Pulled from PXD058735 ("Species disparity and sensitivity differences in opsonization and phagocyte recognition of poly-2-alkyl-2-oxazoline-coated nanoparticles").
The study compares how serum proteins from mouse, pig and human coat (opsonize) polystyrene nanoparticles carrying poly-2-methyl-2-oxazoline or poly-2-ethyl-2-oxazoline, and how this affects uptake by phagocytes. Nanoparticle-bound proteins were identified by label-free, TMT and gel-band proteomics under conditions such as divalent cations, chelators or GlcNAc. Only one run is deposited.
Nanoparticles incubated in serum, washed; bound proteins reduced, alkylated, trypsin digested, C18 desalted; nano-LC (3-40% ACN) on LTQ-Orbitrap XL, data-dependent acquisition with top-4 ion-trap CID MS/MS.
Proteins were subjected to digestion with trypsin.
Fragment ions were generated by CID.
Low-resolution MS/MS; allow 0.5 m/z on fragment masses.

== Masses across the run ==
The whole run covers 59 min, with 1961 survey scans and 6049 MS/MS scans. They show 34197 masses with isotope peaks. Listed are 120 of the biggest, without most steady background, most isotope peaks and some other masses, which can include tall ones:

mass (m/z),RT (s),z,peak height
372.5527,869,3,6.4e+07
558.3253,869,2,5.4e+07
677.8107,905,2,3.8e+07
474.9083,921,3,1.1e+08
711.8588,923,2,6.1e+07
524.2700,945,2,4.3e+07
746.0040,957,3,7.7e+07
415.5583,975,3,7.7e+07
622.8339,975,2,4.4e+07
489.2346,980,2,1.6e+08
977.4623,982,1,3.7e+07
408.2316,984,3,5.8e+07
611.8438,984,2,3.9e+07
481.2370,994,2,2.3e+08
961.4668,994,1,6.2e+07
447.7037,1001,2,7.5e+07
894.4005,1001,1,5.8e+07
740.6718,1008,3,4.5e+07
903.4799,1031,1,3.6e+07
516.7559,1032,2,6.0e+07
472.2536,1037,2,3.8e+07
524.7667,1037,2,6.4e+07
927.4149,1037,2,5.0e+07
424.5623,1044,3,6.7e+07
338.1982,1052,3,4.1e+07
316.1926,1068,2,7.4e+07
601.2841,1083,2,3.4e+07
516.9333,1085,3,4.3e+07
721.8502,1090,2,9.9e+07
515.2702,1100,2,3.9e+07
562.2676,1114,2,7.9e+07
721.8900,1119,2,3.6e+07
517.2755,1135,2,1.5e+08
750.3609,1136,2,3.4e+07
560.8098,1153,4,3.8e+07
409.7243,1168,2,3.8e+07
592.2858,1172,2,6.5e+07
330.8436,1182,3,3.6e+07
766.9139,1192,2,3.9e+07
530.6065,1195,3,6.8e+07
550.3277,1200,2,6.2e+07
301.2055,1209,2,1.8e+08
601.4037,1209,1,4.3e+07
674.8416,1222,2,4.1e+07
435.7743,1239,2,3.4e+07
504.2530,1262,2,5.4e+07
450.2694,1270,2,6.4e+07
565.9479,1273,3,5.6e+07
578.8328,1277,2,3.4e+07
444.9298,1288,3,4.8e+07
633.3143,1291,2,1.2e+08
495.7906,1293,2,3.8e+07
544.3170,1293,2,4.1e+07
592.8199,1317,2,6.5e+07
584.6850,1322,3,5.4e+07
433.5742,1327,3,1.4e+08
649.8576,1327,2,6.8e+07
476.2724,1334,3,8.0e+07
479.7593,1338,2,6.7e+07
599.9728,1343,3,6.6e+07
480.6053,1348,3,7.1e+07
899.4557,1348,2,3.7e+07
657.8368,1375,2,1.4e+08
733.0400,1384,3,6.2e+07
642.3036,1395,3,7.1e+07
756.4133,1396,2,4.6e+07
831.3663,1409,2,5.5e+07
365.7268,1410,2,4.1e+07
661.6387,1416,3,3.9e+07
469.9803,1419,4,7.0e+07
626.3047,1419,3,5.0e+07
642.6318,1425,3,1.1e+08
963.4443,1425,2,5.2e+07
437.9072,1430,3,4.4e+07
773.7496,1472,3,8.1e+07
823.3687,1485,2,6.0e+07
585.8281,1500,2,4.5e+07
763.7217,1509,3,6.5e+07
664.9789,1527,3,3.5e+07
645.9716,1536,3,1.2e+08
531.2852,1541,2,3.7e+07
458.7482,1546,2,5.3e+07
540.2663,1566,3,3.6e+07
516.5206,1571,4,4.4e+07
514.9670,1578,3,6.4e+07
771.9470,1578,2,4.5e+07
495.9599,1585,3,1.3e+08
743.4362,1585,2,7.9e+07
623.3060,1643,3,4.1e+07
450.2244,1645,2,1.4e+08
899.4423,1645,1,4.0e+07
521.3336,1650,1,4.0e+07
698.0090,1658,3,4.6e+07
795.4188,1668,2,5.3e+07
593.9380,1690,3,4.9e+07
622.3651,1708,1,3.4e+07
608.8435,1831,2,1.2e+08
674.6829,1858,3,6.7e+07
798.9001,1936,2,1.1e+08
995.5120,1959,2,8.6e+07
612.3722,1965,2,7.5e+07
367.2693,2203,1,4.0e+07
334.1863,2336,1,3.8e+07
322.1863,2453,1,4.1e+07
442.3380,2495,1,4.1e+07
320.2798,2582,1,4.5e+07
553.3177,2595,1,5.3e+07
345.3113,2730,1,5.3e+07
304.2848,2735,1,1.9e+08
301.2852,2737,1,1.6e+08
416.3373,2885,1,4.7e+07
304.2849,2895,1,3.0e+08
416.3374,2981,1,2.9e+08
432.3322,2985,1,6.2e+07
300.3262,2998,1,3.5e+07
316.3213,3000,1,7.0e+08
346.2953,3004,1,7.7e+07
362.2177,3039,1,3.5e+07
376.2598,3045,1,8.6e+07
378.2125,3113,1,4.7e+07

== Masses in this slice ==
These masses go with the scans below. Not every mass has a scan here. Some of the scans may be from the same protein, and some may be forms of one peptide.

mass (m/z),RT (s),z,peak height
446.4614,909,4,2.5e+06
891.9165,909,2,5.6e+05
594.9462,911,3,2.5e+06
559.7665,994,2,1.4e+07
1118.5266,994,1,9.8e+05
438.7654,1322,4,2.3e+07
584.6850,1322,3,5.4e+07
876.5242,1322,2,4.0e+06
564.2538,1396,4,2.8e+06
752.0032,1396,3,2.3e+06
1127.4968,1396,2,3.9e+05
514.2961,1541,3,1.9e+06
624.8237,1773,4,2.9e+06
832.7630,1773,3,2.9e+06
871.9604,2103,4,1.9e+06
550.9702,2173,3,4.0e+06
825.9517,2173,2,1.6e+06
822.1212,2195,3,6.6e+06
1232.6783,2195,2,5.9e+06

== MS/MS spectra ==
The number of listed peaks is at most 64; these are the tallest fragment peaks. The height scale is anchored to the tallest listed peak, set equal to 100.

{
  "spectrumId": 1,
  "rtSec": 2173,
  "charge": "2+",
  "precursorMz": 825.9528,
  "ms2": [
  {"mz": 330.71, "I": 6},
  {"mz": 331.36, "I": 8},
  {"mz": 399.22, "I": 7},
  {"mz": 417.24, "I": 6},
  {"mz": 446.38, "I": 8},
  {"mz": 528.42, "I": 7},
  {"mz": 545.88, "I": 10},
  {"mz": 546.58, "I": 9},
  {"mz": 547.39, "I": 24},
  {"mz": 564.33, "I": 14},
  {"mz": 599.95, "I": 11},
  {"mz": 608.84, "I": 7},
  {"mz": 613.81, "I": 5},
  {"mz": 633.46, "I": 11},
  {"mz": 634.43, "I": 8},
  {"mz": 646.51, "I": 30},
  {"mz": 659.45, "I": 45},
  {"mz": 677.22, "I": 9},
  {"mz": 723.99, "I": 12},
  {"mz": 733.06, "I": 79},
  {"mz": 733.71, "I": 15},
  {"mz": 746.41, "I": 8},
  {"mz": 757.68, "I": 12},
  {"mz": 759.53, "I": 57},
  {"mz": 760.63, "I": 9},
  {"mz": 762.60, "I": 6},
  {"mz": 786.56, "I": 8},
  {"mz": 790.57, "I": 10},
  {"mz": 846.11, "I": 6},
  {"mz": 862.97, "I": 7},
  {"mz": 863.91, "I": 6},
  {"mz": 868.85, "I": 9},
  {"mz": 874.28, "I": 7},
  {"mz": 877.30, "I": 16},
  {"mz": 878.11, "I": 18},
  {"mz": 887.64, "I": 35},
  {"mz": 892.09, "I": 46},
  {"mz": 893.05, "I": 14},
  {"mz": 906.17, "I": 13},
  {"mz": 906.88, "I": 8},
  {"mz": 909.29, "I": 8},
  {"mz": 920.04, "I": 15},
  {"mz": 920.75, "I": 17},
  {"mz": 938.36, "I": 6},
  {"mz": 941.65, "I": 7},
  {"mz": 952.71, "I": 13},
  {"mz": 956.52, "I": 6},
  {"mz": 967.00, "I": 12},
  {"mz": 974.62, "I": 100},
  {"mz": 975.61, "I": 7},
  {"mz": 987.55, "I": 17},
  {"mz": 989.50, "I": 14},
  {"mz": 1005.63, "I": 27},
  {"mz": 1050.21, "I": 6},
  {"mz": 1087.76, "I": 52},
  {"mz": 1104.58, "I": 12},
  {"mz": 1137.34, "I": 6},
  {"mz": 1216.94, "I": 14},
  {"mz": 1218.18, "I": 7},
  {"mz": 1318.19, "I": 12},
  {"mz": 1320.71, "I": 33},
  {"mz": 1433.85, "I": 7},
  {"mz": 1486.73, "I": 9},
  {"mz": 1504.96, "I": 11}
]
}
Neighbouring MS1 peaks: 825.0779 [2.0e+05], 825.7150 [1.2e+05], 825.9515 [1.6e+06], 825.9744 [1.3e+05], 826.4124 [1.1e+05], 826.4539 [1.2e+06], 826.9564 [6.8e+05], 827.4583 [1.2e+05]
Fragment assignments: 331.36 (y3 +LAK), 446.38 (y4 +D), 547.39 (y5 +T), 646.51 (y6 +V), 759.53 (y7 +I), 887.64 (y8 +K), 974.62 (y9 +S), 1087.76 (y10 +I), 1216.94 (y11 +E), 733.06 (y13++ +FT), 790.57 (y14++ +D), 564.33 (b5), 1005.63 (b9), 1104.58 (b10 +V), 1320.71 (b12 +TD), 1433.85 (b13 +L), 1504.96 (b14 +A), 956.52 (y9-H2O), 599.95 (y11-H2O++), 723.99 (y13-H2O++), 417.24 (b4-H2O), 746.41 (b7-H2O), 987.55 (b9-H2O), 659.45 (y12++ or b6-H2O), 760.63 (y7 isotope), 975.61 (y9 isotope)
Best hit: ADFTEISKIVTDLAK [99%]
From: Albumin (ALB, P08835, Sus scrofa)

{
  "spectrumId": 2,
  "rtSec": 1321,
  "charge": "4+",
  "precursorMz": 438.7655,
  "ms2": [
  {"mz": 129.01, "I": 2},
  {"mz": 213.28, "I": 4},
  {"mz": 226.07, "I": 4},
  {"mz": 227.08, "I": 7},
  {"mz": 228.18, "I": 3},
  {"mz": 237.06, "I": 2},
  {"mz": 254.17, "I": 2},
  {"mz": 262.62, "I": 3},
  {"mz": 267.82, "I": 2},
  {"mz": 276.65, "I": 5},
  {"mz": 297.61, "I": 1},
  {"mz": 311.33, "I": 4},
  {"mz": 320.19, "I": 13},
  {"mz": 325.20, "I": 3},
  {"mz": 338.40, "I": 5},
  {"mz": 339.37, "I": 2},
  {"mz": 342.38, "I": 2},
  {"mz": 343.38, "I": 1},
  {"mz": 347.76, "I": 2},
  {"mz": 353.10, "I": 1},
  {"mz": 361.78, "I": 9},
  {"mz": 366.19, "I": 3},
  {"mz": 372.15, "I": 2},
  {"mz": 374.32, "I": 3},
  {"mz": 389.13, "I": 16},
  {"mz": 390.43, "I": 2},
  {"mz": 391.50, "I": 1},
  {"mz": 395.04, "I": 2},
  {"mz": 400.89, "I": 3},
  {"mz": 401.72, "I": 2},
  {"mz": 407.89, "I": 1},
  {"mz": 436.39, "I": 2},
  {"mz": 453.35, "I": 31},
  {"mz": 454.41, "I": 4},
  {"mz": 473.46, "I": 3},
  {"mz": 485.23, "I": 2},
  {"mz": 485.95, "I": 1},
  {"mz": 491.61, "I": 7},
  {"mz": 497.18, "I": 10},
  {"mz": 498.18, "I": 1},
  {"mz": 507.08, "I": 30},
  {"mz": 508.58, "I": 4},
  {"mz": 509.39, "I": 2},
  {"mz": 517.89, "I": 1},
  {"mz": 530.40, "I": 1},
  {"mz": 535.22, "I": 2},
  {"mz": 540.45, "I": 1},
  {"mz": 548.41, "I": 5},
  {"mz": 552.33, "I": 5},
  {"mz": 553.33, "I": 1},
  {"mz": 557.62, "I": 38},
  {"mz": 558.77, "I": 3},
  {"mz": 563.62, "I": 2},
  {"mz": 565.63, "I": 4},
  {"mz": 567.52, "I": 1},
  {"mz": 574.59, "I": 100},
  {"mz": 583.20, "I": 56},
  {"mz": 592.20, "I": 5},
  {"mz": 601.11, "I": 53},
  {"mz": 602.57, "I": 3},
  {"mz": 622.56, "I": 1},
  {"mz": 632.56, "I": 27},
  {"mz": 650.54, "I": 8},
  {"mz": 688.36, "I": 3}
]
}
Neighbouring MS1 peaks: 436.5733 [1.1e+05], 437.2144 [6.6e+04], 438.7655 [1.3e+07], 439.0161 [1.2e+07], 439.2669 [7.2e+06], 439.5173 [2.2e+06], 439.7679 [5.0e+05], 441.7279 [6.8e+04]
Fragment assignments: 374.32 (y3 +ARK), 473.46 (y4 +V), 507.08 (y9++), 557.62 (y10++ +T), 601.11 (y11++ +S), 650.54 (y12++ +V), 325.20 (b3 +KVP), 453.35 (b4 +Q), 552.33 (b5 +V), 320.19 (b6++ +S), 361.78 (b7-H2O++), 454.41 (b4 isotope), 553.33 (b5 isotope)
Best hit: KVPQVSTPTLVEVARK [99%]
From: Albumin (ALB, P08835, Sus scrofa)

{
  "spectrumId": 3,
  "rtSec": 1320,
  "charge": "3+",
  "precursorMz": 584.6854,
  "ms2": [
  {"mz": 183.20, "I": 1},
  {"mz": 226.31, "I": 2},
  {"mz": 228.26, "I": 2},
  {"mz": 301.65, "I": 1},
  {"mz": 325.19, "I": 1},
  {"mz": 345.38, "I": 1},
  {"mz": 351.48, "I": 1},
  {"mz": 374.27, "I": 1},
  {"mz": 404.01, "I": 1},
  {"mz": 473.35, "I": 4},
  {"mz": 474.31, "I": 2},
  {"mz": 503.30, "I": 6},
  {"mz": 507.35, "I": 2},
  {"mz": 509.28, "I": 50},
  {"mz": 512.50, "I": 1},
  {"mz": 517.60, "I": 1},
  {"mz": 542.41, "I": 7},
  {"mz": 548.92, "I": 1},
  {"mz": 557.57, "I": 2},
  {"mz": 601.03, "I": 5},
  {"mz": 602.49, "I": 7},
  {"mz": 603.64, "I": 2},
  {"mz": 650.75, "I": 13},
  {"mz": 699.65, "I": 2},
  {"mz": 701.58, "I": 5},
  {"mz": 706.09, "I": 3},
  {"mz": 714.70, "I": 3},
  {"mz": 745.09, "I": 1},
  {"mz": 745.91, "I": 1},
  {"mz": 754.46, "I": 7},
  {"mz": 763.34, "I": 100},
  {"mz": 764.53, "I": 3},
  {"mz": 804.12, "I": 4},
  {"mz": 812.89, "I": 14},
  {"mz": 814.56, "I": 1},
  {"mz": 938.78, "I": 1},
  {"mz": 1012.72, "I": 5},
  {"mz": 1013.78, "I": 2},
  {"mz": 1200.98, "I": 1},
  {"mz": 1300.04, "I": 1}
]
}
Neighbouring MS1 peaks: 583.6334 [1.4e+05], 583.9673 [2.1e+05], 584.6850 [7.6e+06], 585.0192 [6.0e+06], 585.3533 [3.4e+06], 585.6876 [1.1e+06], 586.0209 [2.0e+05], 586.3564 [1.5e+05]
The same neutral mass as scan 2, at another charge and at about the same time. The peaks in common include scan 2's y4, y11++ and y12++.
Fragment assignments: 473.35 (y4), 602.49 (y5 +E), 701.58 (y6 +V), 814.56 (y7 +L), 1012.72 (y9 +PT), 601.03 (y11++ +ST), 650.75 (y12++ +V), 714.70 (y13++ +Q), 763.34 (y14++ +P), 509.28 (y14+++), 812.89 (y15++ +V), 542.41 (y15+++), 228.26 (b2 +KV), 603.64 (y5 isotope), 1013.78 (y9 isotope)
Best hit: KVPQVSTPTLVEVARK [99%]
From: Albumin (ALB, P08835, Sus scrofa)

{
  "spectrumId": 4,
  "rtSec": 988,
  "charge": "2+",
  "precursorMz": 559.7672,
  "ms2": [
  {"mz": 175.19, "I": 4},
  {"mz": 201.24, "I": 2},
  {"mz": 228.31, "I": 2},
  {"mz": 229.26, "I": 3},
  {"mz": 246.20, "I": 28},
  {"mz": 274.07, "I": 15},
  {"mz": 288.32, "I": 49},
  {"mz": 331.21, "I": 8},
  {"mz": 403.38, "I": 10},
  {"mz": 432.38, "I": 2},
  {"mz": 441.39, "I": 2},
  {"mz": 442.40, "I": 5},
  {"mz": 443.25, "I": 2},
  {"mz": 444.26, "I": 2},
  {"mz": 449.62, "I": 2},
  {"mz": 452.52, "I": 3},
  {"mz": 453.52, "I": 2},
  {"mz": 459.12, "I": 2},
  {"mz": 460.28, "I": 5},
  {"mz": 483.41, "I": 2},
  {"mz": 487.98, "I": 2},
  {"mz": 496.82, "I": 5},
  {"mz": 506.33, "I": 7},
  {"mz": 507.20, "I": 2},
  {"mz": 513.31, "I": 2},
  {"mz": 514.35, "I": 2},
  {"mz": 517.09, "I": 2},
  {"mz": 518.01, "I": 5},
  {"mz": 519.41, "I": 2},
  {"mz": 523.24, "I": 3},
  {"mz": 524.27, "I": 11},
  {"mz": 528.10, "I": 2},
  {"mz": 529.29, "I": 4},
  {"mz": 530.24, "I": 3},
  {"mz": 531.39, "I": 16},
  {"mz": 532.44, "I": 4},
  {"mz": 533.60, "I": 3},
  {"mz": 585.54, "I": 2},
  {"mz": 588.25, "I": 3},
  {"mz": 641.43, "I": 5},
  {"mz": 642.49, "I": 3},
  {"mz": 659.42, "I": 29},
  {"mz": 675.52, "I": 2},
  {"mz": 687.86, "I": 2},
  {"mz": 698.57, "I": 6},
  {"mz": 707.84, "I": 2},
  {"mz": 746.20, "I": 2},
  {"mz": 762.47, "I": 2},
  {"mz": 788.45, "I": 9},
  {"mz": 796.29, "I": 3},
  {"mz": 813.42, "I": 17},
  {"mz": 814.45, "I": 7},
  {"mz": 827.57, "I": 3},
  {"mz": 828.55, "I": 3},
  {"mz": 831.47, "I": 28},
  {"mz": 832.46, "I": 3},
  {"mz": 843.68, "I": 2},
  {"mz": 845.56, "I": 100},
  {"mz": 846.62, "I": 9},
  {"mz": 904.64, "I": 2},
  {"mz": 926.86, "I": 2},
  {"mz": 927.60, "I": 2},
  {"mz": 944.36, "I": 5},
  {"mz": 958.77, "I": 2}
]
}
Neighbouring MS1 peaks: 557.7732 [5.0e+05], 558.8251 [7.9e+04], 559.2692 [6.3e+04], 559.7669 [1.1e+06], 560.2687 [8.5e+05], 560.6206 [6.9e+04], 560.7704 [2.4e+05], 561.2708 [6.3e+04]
Fragment assignments: 175.19 (y1 +R), 288.32 (y2 +I), 403.38 (y3 +D), 531.39 (y4 +Q), 659.42 (y5 +Q), 788.45 (y6 +E), 845.56 (y7 +G), 274.07 (b2 +C(cam)L), 331.21 (b3 +G), 460.28 (b4 +E), 588.25 (b5 +Q), 831.47 (b7 +QD), 944.36 (b8 +I), 641.43 (y5-H2O), 827.57 (y7-H2O), 828.55 (y7-NH3), 442.40 (b4-H2O), 813.42 (b7-H2O), 246.20 (a2), 443.25 (b4-H2O isotope), 532.44 (y4 isotope), 832.46 (b7 isotope), 846.62 (y7 isotope)
Best hit: C(cam)LGEQQDIR [99%]
From: Complement factor properdin (CFP, A0A8D0T9F8, Sus scrofa)

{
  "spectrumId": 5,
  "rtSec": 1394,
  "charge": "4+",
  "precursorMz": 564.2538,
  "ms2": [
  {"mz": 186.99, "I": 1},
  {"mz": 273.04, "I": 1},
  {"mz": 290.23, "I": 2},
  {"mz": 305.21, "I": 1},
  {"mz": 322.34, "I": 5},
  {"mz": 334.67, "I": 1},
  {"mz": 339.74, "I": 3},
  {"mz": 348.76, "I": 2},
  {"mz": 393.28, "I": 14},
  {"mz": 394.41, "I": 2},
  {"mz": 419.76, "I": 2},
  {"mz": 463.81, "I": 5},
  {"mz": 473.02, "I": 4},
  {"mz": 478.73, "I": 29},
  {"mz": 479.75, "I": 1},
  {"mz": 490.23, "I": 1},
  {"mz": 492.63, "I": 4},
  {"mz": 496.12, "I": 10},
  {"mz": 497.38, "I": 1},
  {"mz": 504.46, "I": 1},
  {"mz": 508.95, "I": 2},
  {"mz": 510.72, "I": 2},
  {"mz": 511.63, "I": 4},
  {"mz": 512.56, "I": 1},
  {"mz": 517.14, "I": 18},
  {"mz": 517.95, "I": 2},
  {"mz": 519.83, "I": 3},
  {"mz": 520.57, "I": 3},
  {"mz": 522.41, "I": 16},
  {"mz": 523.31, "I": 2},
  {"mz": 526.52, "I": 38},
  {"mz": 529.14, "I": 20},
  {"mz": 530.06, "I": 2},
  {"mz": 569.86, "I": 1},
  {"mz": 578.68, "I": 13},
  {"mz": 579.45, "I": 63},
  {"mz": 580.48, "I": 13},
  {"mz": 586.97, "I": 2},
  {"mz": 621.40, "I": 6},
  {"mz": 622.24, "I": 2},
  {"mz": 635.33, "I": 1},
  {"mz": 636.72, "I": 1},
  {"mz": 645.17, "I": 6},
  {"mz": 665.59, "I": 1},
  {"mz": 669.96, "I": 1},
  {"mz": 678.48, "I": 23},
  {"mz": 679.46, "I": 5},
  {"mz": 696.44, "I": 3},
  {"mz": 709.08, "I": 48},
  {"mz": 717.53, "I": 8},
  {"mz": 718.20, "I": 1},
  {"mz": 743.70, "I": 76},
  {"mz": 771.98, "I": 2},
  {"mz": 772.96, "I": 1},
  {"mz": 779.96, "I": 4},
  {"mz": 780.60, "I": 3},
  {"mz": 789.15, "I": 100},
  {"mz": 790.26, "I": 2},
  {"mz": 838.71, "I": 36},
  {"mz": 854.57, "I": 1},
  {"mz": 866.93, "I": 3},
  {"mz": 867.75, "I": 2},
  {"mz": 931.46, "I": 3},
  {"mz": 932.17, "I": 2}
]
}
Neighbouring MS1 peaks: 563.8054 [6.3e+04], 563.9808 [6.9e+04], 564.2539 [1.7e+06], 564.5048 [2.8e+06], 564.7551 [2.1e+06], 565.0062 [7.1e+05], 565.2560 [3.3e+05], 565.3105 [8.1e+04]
Fragment assignments: 322.34 (y2 +FR), 393.28 (y3 +A), 522.41 (y4 +E), 579.45 (y5 +G), 678.48 (y6 +V), 419.76 (y7++ +C(cam)), 696.44 (b6), 709.08 (b13++), 789.15 (b14++ +C(cam)), 526.52 (b14+++), 838.71 (b15++ +V), 866.93 (b16++ +G), 931.46 (b17++ +E), 578.68 (b16+++ or b11-NH3++), 394.41 (y3 isotope), 523.31 (y4 isotope), 580.48 (y5 isotope), 679.46 (y6 isotope)
Best hit: SC(cam)DHPVPQHGGPFC(cam)VGEAFR [98%]
From: Complement factor properdin (CFP, A0A8D0T9F8, Sus scrofa)

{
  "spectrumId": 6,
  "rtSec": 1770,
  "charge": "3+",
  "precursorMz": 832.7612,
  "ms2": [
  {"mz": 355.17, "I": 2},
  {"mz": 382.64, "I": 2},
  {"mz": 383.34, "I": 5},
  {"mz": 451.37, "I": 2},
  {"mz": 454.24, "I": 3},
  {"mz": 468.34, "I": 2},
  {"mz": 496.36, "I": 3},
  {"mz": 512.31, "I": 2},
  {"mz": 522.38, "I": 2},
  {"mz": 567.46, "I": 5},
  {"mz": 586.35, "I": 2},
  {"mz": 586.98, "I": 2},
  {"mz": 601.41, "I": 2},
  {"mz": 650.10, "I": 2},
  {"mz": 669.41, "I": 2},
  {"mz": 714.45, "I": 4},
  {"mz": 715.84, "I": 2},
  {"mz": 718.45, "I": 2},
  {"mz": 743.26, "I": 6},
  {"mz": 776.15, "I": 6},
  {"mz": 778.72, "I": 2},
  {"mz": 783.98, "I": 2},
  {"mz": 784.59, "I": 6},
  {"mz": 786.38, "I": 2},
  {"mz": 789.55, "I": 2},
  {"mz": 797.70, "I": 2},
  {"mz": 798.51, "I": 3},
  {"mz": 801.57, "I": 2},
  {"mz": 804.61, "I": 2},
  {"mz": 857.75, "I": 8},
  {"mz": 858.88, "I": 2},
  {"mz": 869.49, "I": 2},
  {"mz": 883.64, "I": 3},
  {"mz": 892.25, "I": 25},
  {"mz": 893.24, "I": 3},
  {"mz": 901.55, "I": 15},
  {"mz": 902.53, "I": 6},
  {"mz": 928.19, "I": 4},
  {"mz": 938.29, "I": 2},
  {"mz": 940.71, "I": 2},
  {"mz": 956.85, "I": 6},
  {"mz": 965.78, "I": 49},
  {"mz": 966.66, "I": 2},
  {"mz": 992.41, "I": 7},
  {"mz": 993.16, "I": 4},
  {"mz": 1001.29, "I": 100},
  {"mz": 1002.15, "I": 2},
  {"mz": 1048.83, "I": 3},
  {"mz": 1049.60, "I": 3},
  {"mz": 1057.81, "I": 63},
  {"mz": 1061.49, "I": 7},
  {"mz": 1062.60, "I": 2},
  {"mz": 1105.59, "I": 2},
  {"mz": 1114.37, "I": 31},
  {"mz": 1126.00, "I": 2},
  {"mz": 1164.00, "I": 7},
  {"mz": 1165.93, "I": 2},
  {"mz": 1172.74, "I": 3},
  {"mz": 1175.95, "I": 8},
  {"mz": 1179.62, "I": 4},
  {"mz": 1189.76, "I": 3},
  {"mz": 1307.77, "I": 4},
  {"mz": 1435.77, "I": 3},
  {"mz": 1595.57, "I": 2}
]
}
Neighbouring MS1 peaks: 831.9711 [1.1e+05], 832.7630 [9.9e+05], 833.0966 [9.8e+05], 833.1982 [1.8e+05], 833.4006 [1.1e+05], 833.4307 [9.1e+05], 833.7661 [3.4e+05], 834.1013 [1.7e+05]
Fragment assignments: 512.31 (y4), 901.55 (y7 +PYE), 1061.49 (y8 +C(cam)), 892.25 (y14++), 965.78 (y15++ +F), 1001.29 (y16++ +A), 1114.37 (y18++ +LI), 496.36 (b5), 567.46 (b6 +A), 714.45 (b7 +F), 801.57 (b8 +S), 1179.62 (b11 +QHL), 1307.77 (b12 +Q), 1435.77 (b13 +Q), 718.45 (b13++), 798.51 (b14++ +C(cam)), 993.16 (b17++ +PYE), 1175.95 (b20++ +EHV), 789.55 (b14-H2O++), 1057.81 (y17++ or b18++), 902.53 (y7 isotope), 1062.60 (y8 isotope)
Best hit: GLVLIAFSQHLQQC(cam)PYEEHVK [99%]
From: Albumin (ALB, P08835, Sus scrofa)

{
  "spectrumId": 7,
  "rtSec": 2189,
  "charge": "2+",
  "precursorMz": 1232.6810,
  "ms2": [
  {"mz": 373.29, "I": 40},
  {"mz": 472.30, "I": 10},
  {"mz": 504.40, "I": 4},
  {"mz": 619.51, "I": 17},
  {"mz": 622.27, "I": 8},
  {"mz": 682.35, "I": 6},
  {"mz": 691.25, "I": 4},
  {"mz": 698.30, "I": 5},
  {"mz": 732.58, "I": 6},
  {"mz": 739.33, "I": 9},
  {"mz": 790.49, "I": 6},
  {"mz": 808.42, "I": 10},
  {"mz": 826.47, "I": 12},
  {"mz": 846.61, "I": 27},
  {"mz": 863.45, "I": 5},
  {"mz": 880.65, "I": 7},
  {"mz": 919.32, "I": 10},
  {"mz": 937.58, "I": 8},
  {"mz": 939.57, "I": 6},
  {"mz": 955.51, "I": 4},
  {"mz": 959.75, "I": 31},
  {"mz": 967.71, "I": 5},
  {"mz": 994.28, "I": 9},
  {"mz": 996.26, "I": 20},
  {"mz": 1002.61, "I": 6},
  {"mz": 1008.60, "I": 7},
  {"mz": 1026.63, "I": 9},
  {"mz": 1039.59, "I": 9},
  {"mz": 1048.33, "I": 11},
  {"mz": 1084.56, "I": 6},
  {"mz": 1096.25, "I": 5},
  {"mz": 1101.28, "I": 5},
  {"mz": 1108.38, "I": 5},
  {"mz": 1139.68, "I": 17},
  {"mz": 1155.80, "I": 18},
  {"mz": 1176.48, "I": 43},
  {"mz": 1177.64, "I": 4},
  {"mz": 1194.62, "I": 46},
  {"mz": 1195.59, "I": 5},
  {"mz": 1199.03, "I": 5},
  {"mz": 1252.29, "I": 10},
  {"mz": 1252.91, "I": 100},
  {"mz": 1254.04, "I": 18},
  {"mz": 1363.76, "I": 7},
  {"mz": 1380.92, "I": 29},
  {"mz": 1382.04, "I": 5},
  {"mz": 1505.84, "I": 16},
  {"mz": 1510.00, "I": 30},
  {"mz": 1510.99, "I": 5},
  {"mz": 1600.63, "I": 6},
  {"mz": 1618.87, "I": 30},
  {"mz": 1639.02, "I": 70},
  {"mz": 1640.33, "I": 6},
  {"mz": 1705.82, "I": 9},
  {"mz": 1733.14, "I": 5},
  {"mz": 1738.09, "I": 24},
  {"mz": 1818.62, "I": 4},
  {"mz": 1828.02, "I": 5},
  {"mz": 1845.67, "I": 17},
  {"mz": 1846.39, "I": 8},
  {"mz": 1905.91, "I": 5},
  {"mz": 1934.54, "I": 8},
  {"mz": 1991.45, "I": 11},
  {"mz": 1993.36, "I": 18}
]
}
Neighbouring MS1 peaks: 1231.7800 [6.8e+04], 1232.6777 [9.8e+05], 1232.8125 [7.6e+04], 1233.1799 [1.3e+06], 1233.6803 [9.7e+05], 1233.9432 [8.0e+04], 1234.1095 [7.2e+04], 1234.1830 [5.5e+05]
Fragment assignments: 373.29 (y3 +PTR), 472.30 (y4 +V), 619.51 (y5 +F), 732.58 (y6 +I), 846.61 (y7 +N), 959.75 (y8 +L), 1155.80 (y10 +PV), 1252.91 (y11 +P), 1380.92 (y12 +Q), 691.25 (y12++), 1510.00 (y13 +E), 1639.02 (y14 +E), 1738.09 (y15 +V), 919.32 (y16++ +V), 967.71 (y17++ +P), 1991.45 (y18 +G), 996.26 (y18++), 1039.59 (y19++ +S), 1096.25 (y20++ +I), 1139.68 (y21++ +S), 826.47 (b9), 955.51 (b10 +E), 1084.56 (b11 +E), 1505.84 (b15), 1618.87 (b16 +L), 1733.14 (b17 +N), 1993.36 (b19 +IF), 1363.76 (y12-NH3), 808.42 (b9-H2O), 937.58 (b10-H2O), 1194.62 (b12-H2O), 1828.02 (b18-H2O), 1254.04 (y11 isotope), 1382.04 (y12 isotope), 1510.99 (y13 isotope)
Best hit: SVSISGPVVEEQPPVLNIFVPTR [99%]
From: Ig mu chain C region (A0A8D0SB03, Sus scrofa)

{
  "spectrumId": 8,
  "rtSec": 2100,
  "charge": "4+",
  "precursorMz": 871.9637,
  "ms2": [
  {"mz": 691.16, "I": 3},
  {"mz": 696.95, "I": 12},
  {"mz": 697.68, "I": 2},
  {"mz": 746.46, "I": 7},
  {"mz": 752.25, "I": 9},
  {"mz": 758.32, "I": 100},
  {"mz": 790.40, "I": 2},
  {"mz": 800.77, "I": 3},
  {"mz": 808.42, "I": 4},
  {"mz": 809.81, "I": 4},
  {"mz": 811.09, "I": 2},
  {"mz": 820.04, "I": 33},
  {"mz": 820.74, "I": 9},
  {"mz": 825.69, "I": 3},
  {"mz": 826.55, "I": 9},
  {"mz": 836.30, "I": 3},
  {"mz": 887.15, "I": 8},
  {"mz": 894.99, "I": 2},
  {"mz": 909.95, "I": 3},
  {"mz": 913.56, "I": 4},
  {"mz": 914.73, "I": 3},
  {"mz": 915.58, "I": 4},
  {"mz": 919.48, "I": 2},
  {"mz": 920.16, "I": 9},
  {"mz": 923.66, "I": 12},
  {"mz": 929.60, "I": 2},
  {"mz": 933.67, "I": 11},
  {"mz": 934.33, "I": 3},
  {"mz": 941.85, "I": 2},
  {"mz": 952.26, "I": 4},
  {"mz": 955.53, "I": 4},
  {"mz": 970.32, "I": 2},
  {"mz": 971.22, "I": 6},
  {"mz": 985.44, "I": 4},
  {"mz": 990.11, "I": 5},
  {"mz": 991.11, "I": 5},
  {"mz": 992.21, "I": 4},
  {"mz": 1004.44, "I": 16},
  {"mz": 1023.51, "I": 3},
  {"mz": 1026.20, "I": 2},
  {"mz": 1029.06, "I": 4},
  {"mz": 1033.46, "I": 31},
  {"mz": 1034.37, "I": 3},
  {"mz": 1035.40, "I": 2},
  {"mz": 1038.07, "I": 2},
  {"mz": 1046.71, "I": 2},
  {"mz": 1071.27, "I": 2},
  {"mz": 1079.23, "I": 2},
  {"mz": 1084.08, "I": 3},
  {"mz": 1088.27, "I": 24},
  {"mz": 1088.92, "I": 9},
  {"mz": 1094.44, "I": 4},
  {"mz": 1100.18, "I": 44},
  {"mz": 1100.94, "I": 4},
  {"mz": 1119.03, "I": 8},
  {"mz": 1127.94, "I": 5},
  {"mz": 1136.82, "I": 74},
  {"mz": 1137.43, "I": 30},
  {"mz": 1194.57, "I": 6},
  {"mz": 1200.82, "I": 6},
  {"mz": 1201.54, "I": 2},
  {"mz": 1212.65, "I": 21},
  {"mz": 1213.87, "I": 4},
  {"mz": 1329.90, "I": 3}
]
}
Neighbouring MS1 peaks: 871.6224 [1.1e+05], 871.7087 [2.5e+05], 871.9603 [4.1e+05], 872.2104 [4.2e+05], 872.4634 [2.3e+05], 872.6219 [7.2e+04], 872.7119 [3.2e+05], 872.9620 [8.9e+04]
Fragment assignments: 696.95 (y12++), 820.04 (y14++ +FV), 933.67 (y16++ +NI), 990.11 (y17++ +L), 1088.27 (y19++ +PV), 1136.82 (y20++ +P), 758.32 (y20+++), 887.15 (y23+++ +EEQ), 920.16 (y24+++ +V), 1004.44 (y27+++ +GPV), 1033.46 (y28+++ +S), 1100.18 (y30+++ +SI), 826.55 (b9), 955.53 (b10 +E), 1212.65 (b12 +EQ), 923.66 (b18++)
Best hit: SVSISGPVVEEQPPVLNIFVPTRESFSSTPQR via the M+1 peak [98%]
From: Ig mu chain C region (A0A8D0SB03, Sus scrofa)

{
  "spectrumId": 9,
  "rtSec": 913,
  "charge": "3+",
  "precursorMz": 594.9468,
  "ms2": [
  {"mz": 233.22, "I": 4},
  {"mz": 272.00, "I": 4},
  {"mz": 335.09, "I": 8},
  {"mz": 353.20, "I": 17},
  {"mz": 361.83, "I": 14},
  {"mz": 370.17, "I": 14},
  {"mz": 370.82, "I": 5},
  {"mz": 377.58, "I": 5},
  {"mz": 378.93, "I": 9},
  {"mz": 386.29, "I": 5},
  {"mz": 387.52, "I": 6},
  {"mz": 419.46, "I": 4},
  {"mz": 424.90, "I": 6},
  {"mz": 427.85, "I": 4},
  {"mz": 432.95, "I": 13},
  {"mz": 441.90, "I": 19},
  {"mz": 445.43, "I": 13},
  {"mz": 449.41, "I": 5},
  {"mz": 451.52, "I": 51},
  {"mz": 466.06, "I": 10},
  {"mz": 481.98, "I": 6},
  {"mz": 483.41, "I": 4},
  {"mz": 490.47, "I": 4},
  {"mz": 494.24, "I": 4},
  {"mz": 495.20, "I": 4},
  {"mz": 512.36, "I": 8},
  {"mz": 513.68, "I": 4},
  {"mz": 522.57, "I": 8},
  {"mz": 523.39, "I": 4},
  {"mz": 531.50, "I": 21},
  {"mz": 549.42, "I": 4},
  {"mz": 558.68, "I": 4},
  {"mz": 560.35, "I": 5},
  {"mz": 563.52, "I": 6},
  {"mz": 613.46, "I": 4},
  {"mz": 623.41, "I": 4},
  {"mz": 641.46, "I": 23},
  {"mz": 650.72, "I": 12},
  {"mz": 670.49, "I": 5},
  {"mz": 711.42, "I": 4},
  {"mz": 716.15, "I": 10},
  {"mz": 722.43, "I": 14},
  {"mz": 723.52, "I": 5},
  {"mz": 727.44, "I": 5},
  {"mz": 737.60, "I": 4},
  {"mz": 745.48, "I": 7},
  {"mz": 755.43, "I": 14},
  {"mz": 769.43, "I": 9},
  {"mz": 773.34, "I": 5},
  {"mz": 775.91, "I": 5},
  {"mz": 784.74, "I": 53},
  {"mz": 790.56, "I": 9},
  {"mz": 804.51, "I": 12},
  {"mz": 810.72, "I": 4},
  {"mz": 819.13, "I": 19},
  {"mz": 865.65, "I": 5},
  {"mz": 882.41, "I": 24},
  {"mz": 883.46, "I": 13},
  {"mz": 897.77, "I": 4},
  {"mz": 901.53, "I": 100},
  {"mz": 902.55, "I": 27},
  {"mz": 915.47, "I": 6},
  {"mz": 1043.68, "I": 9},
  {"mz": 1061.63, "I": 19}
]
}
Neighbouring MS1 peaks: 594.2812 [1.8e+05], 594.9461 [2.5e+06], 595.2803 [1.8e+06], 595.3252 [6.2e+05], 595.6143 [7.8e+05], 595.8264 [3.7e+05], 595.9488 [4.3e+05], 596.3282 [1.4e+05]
Against scan 6, the neutral mass is about 713.44 Da lighter. Shared peaks include scan 6's y4, y7 and y8. Shifted by that mass, divided by the ion's charge: that scan's b13 to 722.43 (b6 here), b13++ to 361.83 (b6++ here), b14++ to 441.90 (b7++ here), b20++ to 819.13 (b13++ here).
Fragment assignments: 512.36 (y4), 641.46 (y5 +E), 804.51 (y6 +Y), 901.53 (y7 +P), 451.52 (y7++), 1061.63 (y8 +C(cam)), 531.50 (y8++), 716.15 (y11++ +LQQ), 784.74 (y12++ +H), 353.20 (b3 +SQH), 722.43 (b6 +LQQ), 361.83 (b6++), 882.41 (b7 +C(cam)), 441.90 (b7++), 490.47 (b8++ +P), 769.43 (b12++), 819.13 (b13++ +V), 623.41 (y5-H2O), 432.95 (b7-H2O++), 723.52 (b6 isotope), 883.46 (b7 isotope), 902.55 (y7 isotope)
Best hit: SQHLQQC(cam)PYEEHVK [99%]
From: Albumin (ALB, P08835, Sus scrofa)

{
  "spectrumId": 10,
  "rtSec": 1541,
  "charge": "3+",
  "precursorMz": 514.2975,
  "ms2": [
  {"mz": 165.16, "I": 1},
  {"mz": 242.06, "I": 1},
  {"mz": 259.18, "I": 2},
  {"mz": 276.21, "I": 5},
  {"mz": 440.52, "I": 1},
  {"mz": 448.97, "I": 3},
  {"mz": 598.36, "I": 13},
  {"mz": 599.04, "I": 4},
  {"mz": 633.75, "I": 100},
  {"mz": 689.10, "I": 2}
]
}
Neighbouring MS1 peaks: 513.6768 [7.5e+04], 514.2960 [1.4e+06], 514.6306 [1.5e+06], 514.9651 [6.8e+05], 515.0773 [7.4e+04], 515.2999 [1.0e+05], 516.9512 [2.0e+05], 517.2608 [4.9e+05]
Fragment assignments: 633.75 (y11++), 276.21 (b2 +FQ), 598.36 (y5-NH3)
Best hit: FQPLVDEPKNLIK [60%]; none of these [40%]
From: Albumin (ALB, P08835, Sus scrofa), if the peptide is right

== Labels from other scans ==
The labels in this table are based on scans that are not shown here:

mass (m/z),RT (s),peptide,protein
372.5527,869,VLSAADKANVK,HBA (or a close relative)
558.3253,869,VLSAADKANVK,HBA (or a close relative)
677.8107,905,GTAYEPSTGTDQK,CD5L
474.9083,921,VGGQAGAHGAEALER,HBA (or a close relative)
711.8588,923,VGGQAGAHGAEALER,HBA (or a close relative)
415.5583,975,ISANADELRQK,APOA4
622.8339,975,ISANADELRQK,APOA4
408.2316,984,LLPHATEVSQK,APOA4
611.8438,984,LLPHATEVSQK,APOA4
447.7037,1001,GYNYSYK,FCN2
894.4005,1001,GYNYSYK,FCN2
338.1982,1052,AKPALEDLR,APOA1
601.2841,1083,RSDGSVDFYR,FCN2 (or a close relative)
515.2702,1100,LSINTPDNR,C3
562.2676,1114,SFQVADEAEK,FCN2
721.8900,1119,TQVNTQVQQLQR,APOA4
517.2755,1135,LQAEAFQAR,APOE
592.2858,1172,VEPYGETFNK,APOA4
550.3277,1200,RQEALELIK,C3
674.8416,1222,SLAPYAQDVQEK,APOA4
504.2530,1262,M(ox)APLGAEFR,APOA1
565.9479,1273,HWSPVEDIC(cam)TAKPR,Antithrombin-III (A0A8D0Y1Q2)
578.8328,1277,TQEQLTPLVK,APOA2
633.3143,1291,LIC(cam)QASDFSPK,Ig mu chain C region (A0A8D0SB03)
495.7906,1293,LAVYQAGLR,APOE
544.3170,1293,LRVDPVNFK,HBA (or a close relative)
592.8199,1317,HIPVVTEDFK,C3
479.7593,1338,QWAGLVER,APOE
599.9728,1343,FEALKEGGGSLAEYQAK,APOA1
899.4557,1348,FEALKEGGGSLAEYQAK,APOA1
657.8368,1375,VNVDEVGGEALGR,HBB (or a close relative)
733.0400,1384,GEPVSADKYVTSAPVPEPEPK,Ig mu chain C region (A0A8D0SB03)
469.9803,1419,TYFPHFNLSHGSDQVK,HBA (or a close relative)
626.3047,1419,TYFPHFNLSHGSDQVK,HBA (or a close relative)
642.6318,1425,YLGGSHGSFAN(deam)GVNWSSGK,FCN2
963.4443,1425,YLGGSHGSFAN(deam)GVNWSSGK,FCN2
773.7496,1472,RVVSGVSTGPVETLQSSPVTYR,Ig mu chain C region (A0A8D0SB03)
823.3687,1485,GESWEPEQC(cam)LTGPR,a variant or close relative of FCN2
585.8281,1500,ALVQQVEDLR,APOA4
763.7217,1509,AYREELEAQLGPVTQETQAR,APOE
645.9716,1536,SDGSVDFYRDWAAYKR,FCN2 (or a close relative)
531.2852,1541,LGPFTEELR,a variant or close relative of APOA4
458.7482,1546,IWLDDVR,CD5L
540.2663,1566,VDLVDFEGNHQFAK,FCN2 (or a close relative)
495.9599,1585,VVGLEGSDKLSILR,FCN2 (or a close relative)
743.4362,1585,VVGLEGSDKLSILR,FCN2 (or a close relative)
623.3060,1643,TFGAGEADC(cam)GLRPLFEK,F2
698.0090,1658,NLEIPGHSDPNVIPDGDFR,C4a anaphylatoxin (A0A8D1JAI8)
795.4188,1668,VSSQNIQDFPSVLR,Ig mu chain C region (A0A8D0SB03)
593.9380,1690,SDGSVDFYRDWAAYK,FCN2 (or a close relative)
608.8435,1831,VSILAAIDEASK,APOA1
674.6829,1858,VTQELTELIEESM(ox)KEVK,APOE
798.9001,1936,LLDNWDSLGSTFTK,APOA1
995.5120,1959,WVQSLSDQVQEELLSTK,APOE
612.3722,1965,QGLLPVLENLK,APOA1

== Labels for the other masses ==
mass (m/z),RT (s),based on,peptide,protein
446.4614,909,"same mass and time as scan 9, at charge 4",SQHLQQC(cam)PYEEHVK,ALB
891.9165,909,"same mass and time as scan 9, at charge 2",SQHLQQC(cam)PYEEHVK,ALB
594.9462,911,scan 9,SQHLQQC(cam)PYEEHVK,ALB
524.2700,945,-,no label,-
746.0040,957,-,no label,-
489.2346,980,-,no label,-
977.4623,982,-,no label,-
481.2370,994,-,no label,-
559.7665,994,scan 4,C(cam)LGEQQDIR,CFP
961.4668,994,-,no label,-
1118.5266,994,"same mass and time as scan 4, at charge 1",C(cam)LGEQQDIR,CFP
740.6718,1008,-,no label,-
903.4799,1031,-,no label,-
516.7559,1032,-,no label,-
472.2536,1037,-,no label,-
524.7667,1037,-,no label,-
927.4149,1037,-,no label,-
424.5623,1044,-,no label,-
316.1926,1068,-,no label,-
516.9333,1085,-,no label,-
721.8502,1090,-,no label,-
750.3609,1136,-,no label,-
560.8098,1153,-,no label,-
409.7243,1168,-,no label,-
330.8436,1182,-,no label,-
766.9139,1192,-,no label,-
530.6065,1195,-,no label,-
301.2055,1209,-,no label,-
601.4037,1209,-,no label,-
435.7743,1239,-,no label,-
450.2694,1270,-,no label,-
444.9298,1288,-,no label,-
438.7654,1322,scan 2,KVPQVSTPTLVEVARK,ALB
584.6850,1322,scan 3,KVPQVSTPTLVEVARK,ALB
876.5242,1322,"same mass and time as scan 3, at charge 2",KVPQVSTPTLVEVARK,ALB
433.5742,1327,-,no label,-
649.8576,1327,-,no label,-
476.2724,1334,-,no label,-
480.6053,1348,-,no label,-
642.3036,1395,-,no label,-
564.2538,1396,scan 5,SC(cam)DHPVPQHGGPFC(cam)VGEAFR,CFP
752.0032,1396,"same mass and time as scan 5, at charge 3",SC(cam)DHPVPQHGGPFC(cam)VGEAFR,CFP
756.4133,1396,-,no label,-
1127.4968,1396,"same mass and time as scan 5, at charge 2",SC(cam)DHPVPQHGGPFC(cam)VGEAFR,CFP
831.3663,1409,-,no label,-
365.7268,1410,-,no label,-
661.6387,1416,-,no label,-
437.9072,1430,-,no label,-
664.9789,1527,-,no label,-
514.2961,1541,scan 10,FQPLVDEPKNLIK (uncertain),"ALB, if the peptide is right"
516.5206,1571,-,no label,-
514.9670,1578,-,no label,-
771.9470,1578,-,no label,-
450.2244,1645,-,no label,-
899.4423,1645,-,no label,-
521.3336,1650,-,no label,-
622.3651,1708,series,"likely a PEG-type polymer or detergent, one of a series with steps of C2H4O",-
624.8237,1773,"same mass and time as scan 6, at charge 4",GLVLIAFSQHLQQC(cam)PYEEHVK,ALB
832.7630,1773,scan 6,GLVLIAFSQHLQQC(cam)PYEEHVK,ALB
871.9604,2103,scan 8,SVSISGPVVEEQPPVLNIFVPTRESFSSTPQR via the M+1 peak,Ig mu chain C region (A0A8D0SB03)
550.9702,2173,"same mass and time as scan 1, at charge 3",ADFTEISKIVTDLAK,ALB
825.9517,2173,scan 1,ADFTEISKIVTDLAK,ALB
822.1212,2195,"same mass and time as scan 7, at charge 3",SVSISGPVVEEQPPVLNIFVPTR,Ig mu chain C region (A0A8D0SB03)
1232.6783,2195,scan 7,SVSISGPVVEEQPPVLNIFVPTR,Ig mu chain C region (A0A8D0SB03)
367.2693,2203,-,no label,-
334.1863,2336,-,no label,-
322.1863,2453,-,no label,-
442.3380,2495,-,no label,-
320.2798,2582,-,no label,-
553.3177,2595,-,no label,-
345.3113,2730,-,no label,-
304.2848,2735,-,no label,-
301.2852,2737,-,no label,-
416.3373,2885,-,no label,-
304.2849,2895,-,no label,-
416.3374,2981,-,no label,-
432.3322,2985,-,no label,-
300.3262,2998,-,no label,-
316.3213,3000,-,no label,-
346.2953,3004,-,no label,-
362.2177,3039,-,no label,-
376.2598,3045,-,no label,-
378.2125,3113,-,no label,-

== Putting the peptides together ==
- Scans 1, 2, 3, 6 and 9: 4 peptides of Albumin (ALB, P08835, Sus scrofa). These scans cover residues 45-65, 249-263 and 437-452 of its 607 residues. Scan 10 may belong here too.
- Scans 4 and 5: 2 peptides of Complement factor properdin (CFP, A0A8D0T9F8, Sus scrofa). These scans cover residues 314-333 and 391-399 of its 496 residues.
- Scans 7 and 8: 2 peptides of Ig mu chain C region (A0A8D0SB03, Sus scrofa). These scans cover residues 170-201 of its 526 residues.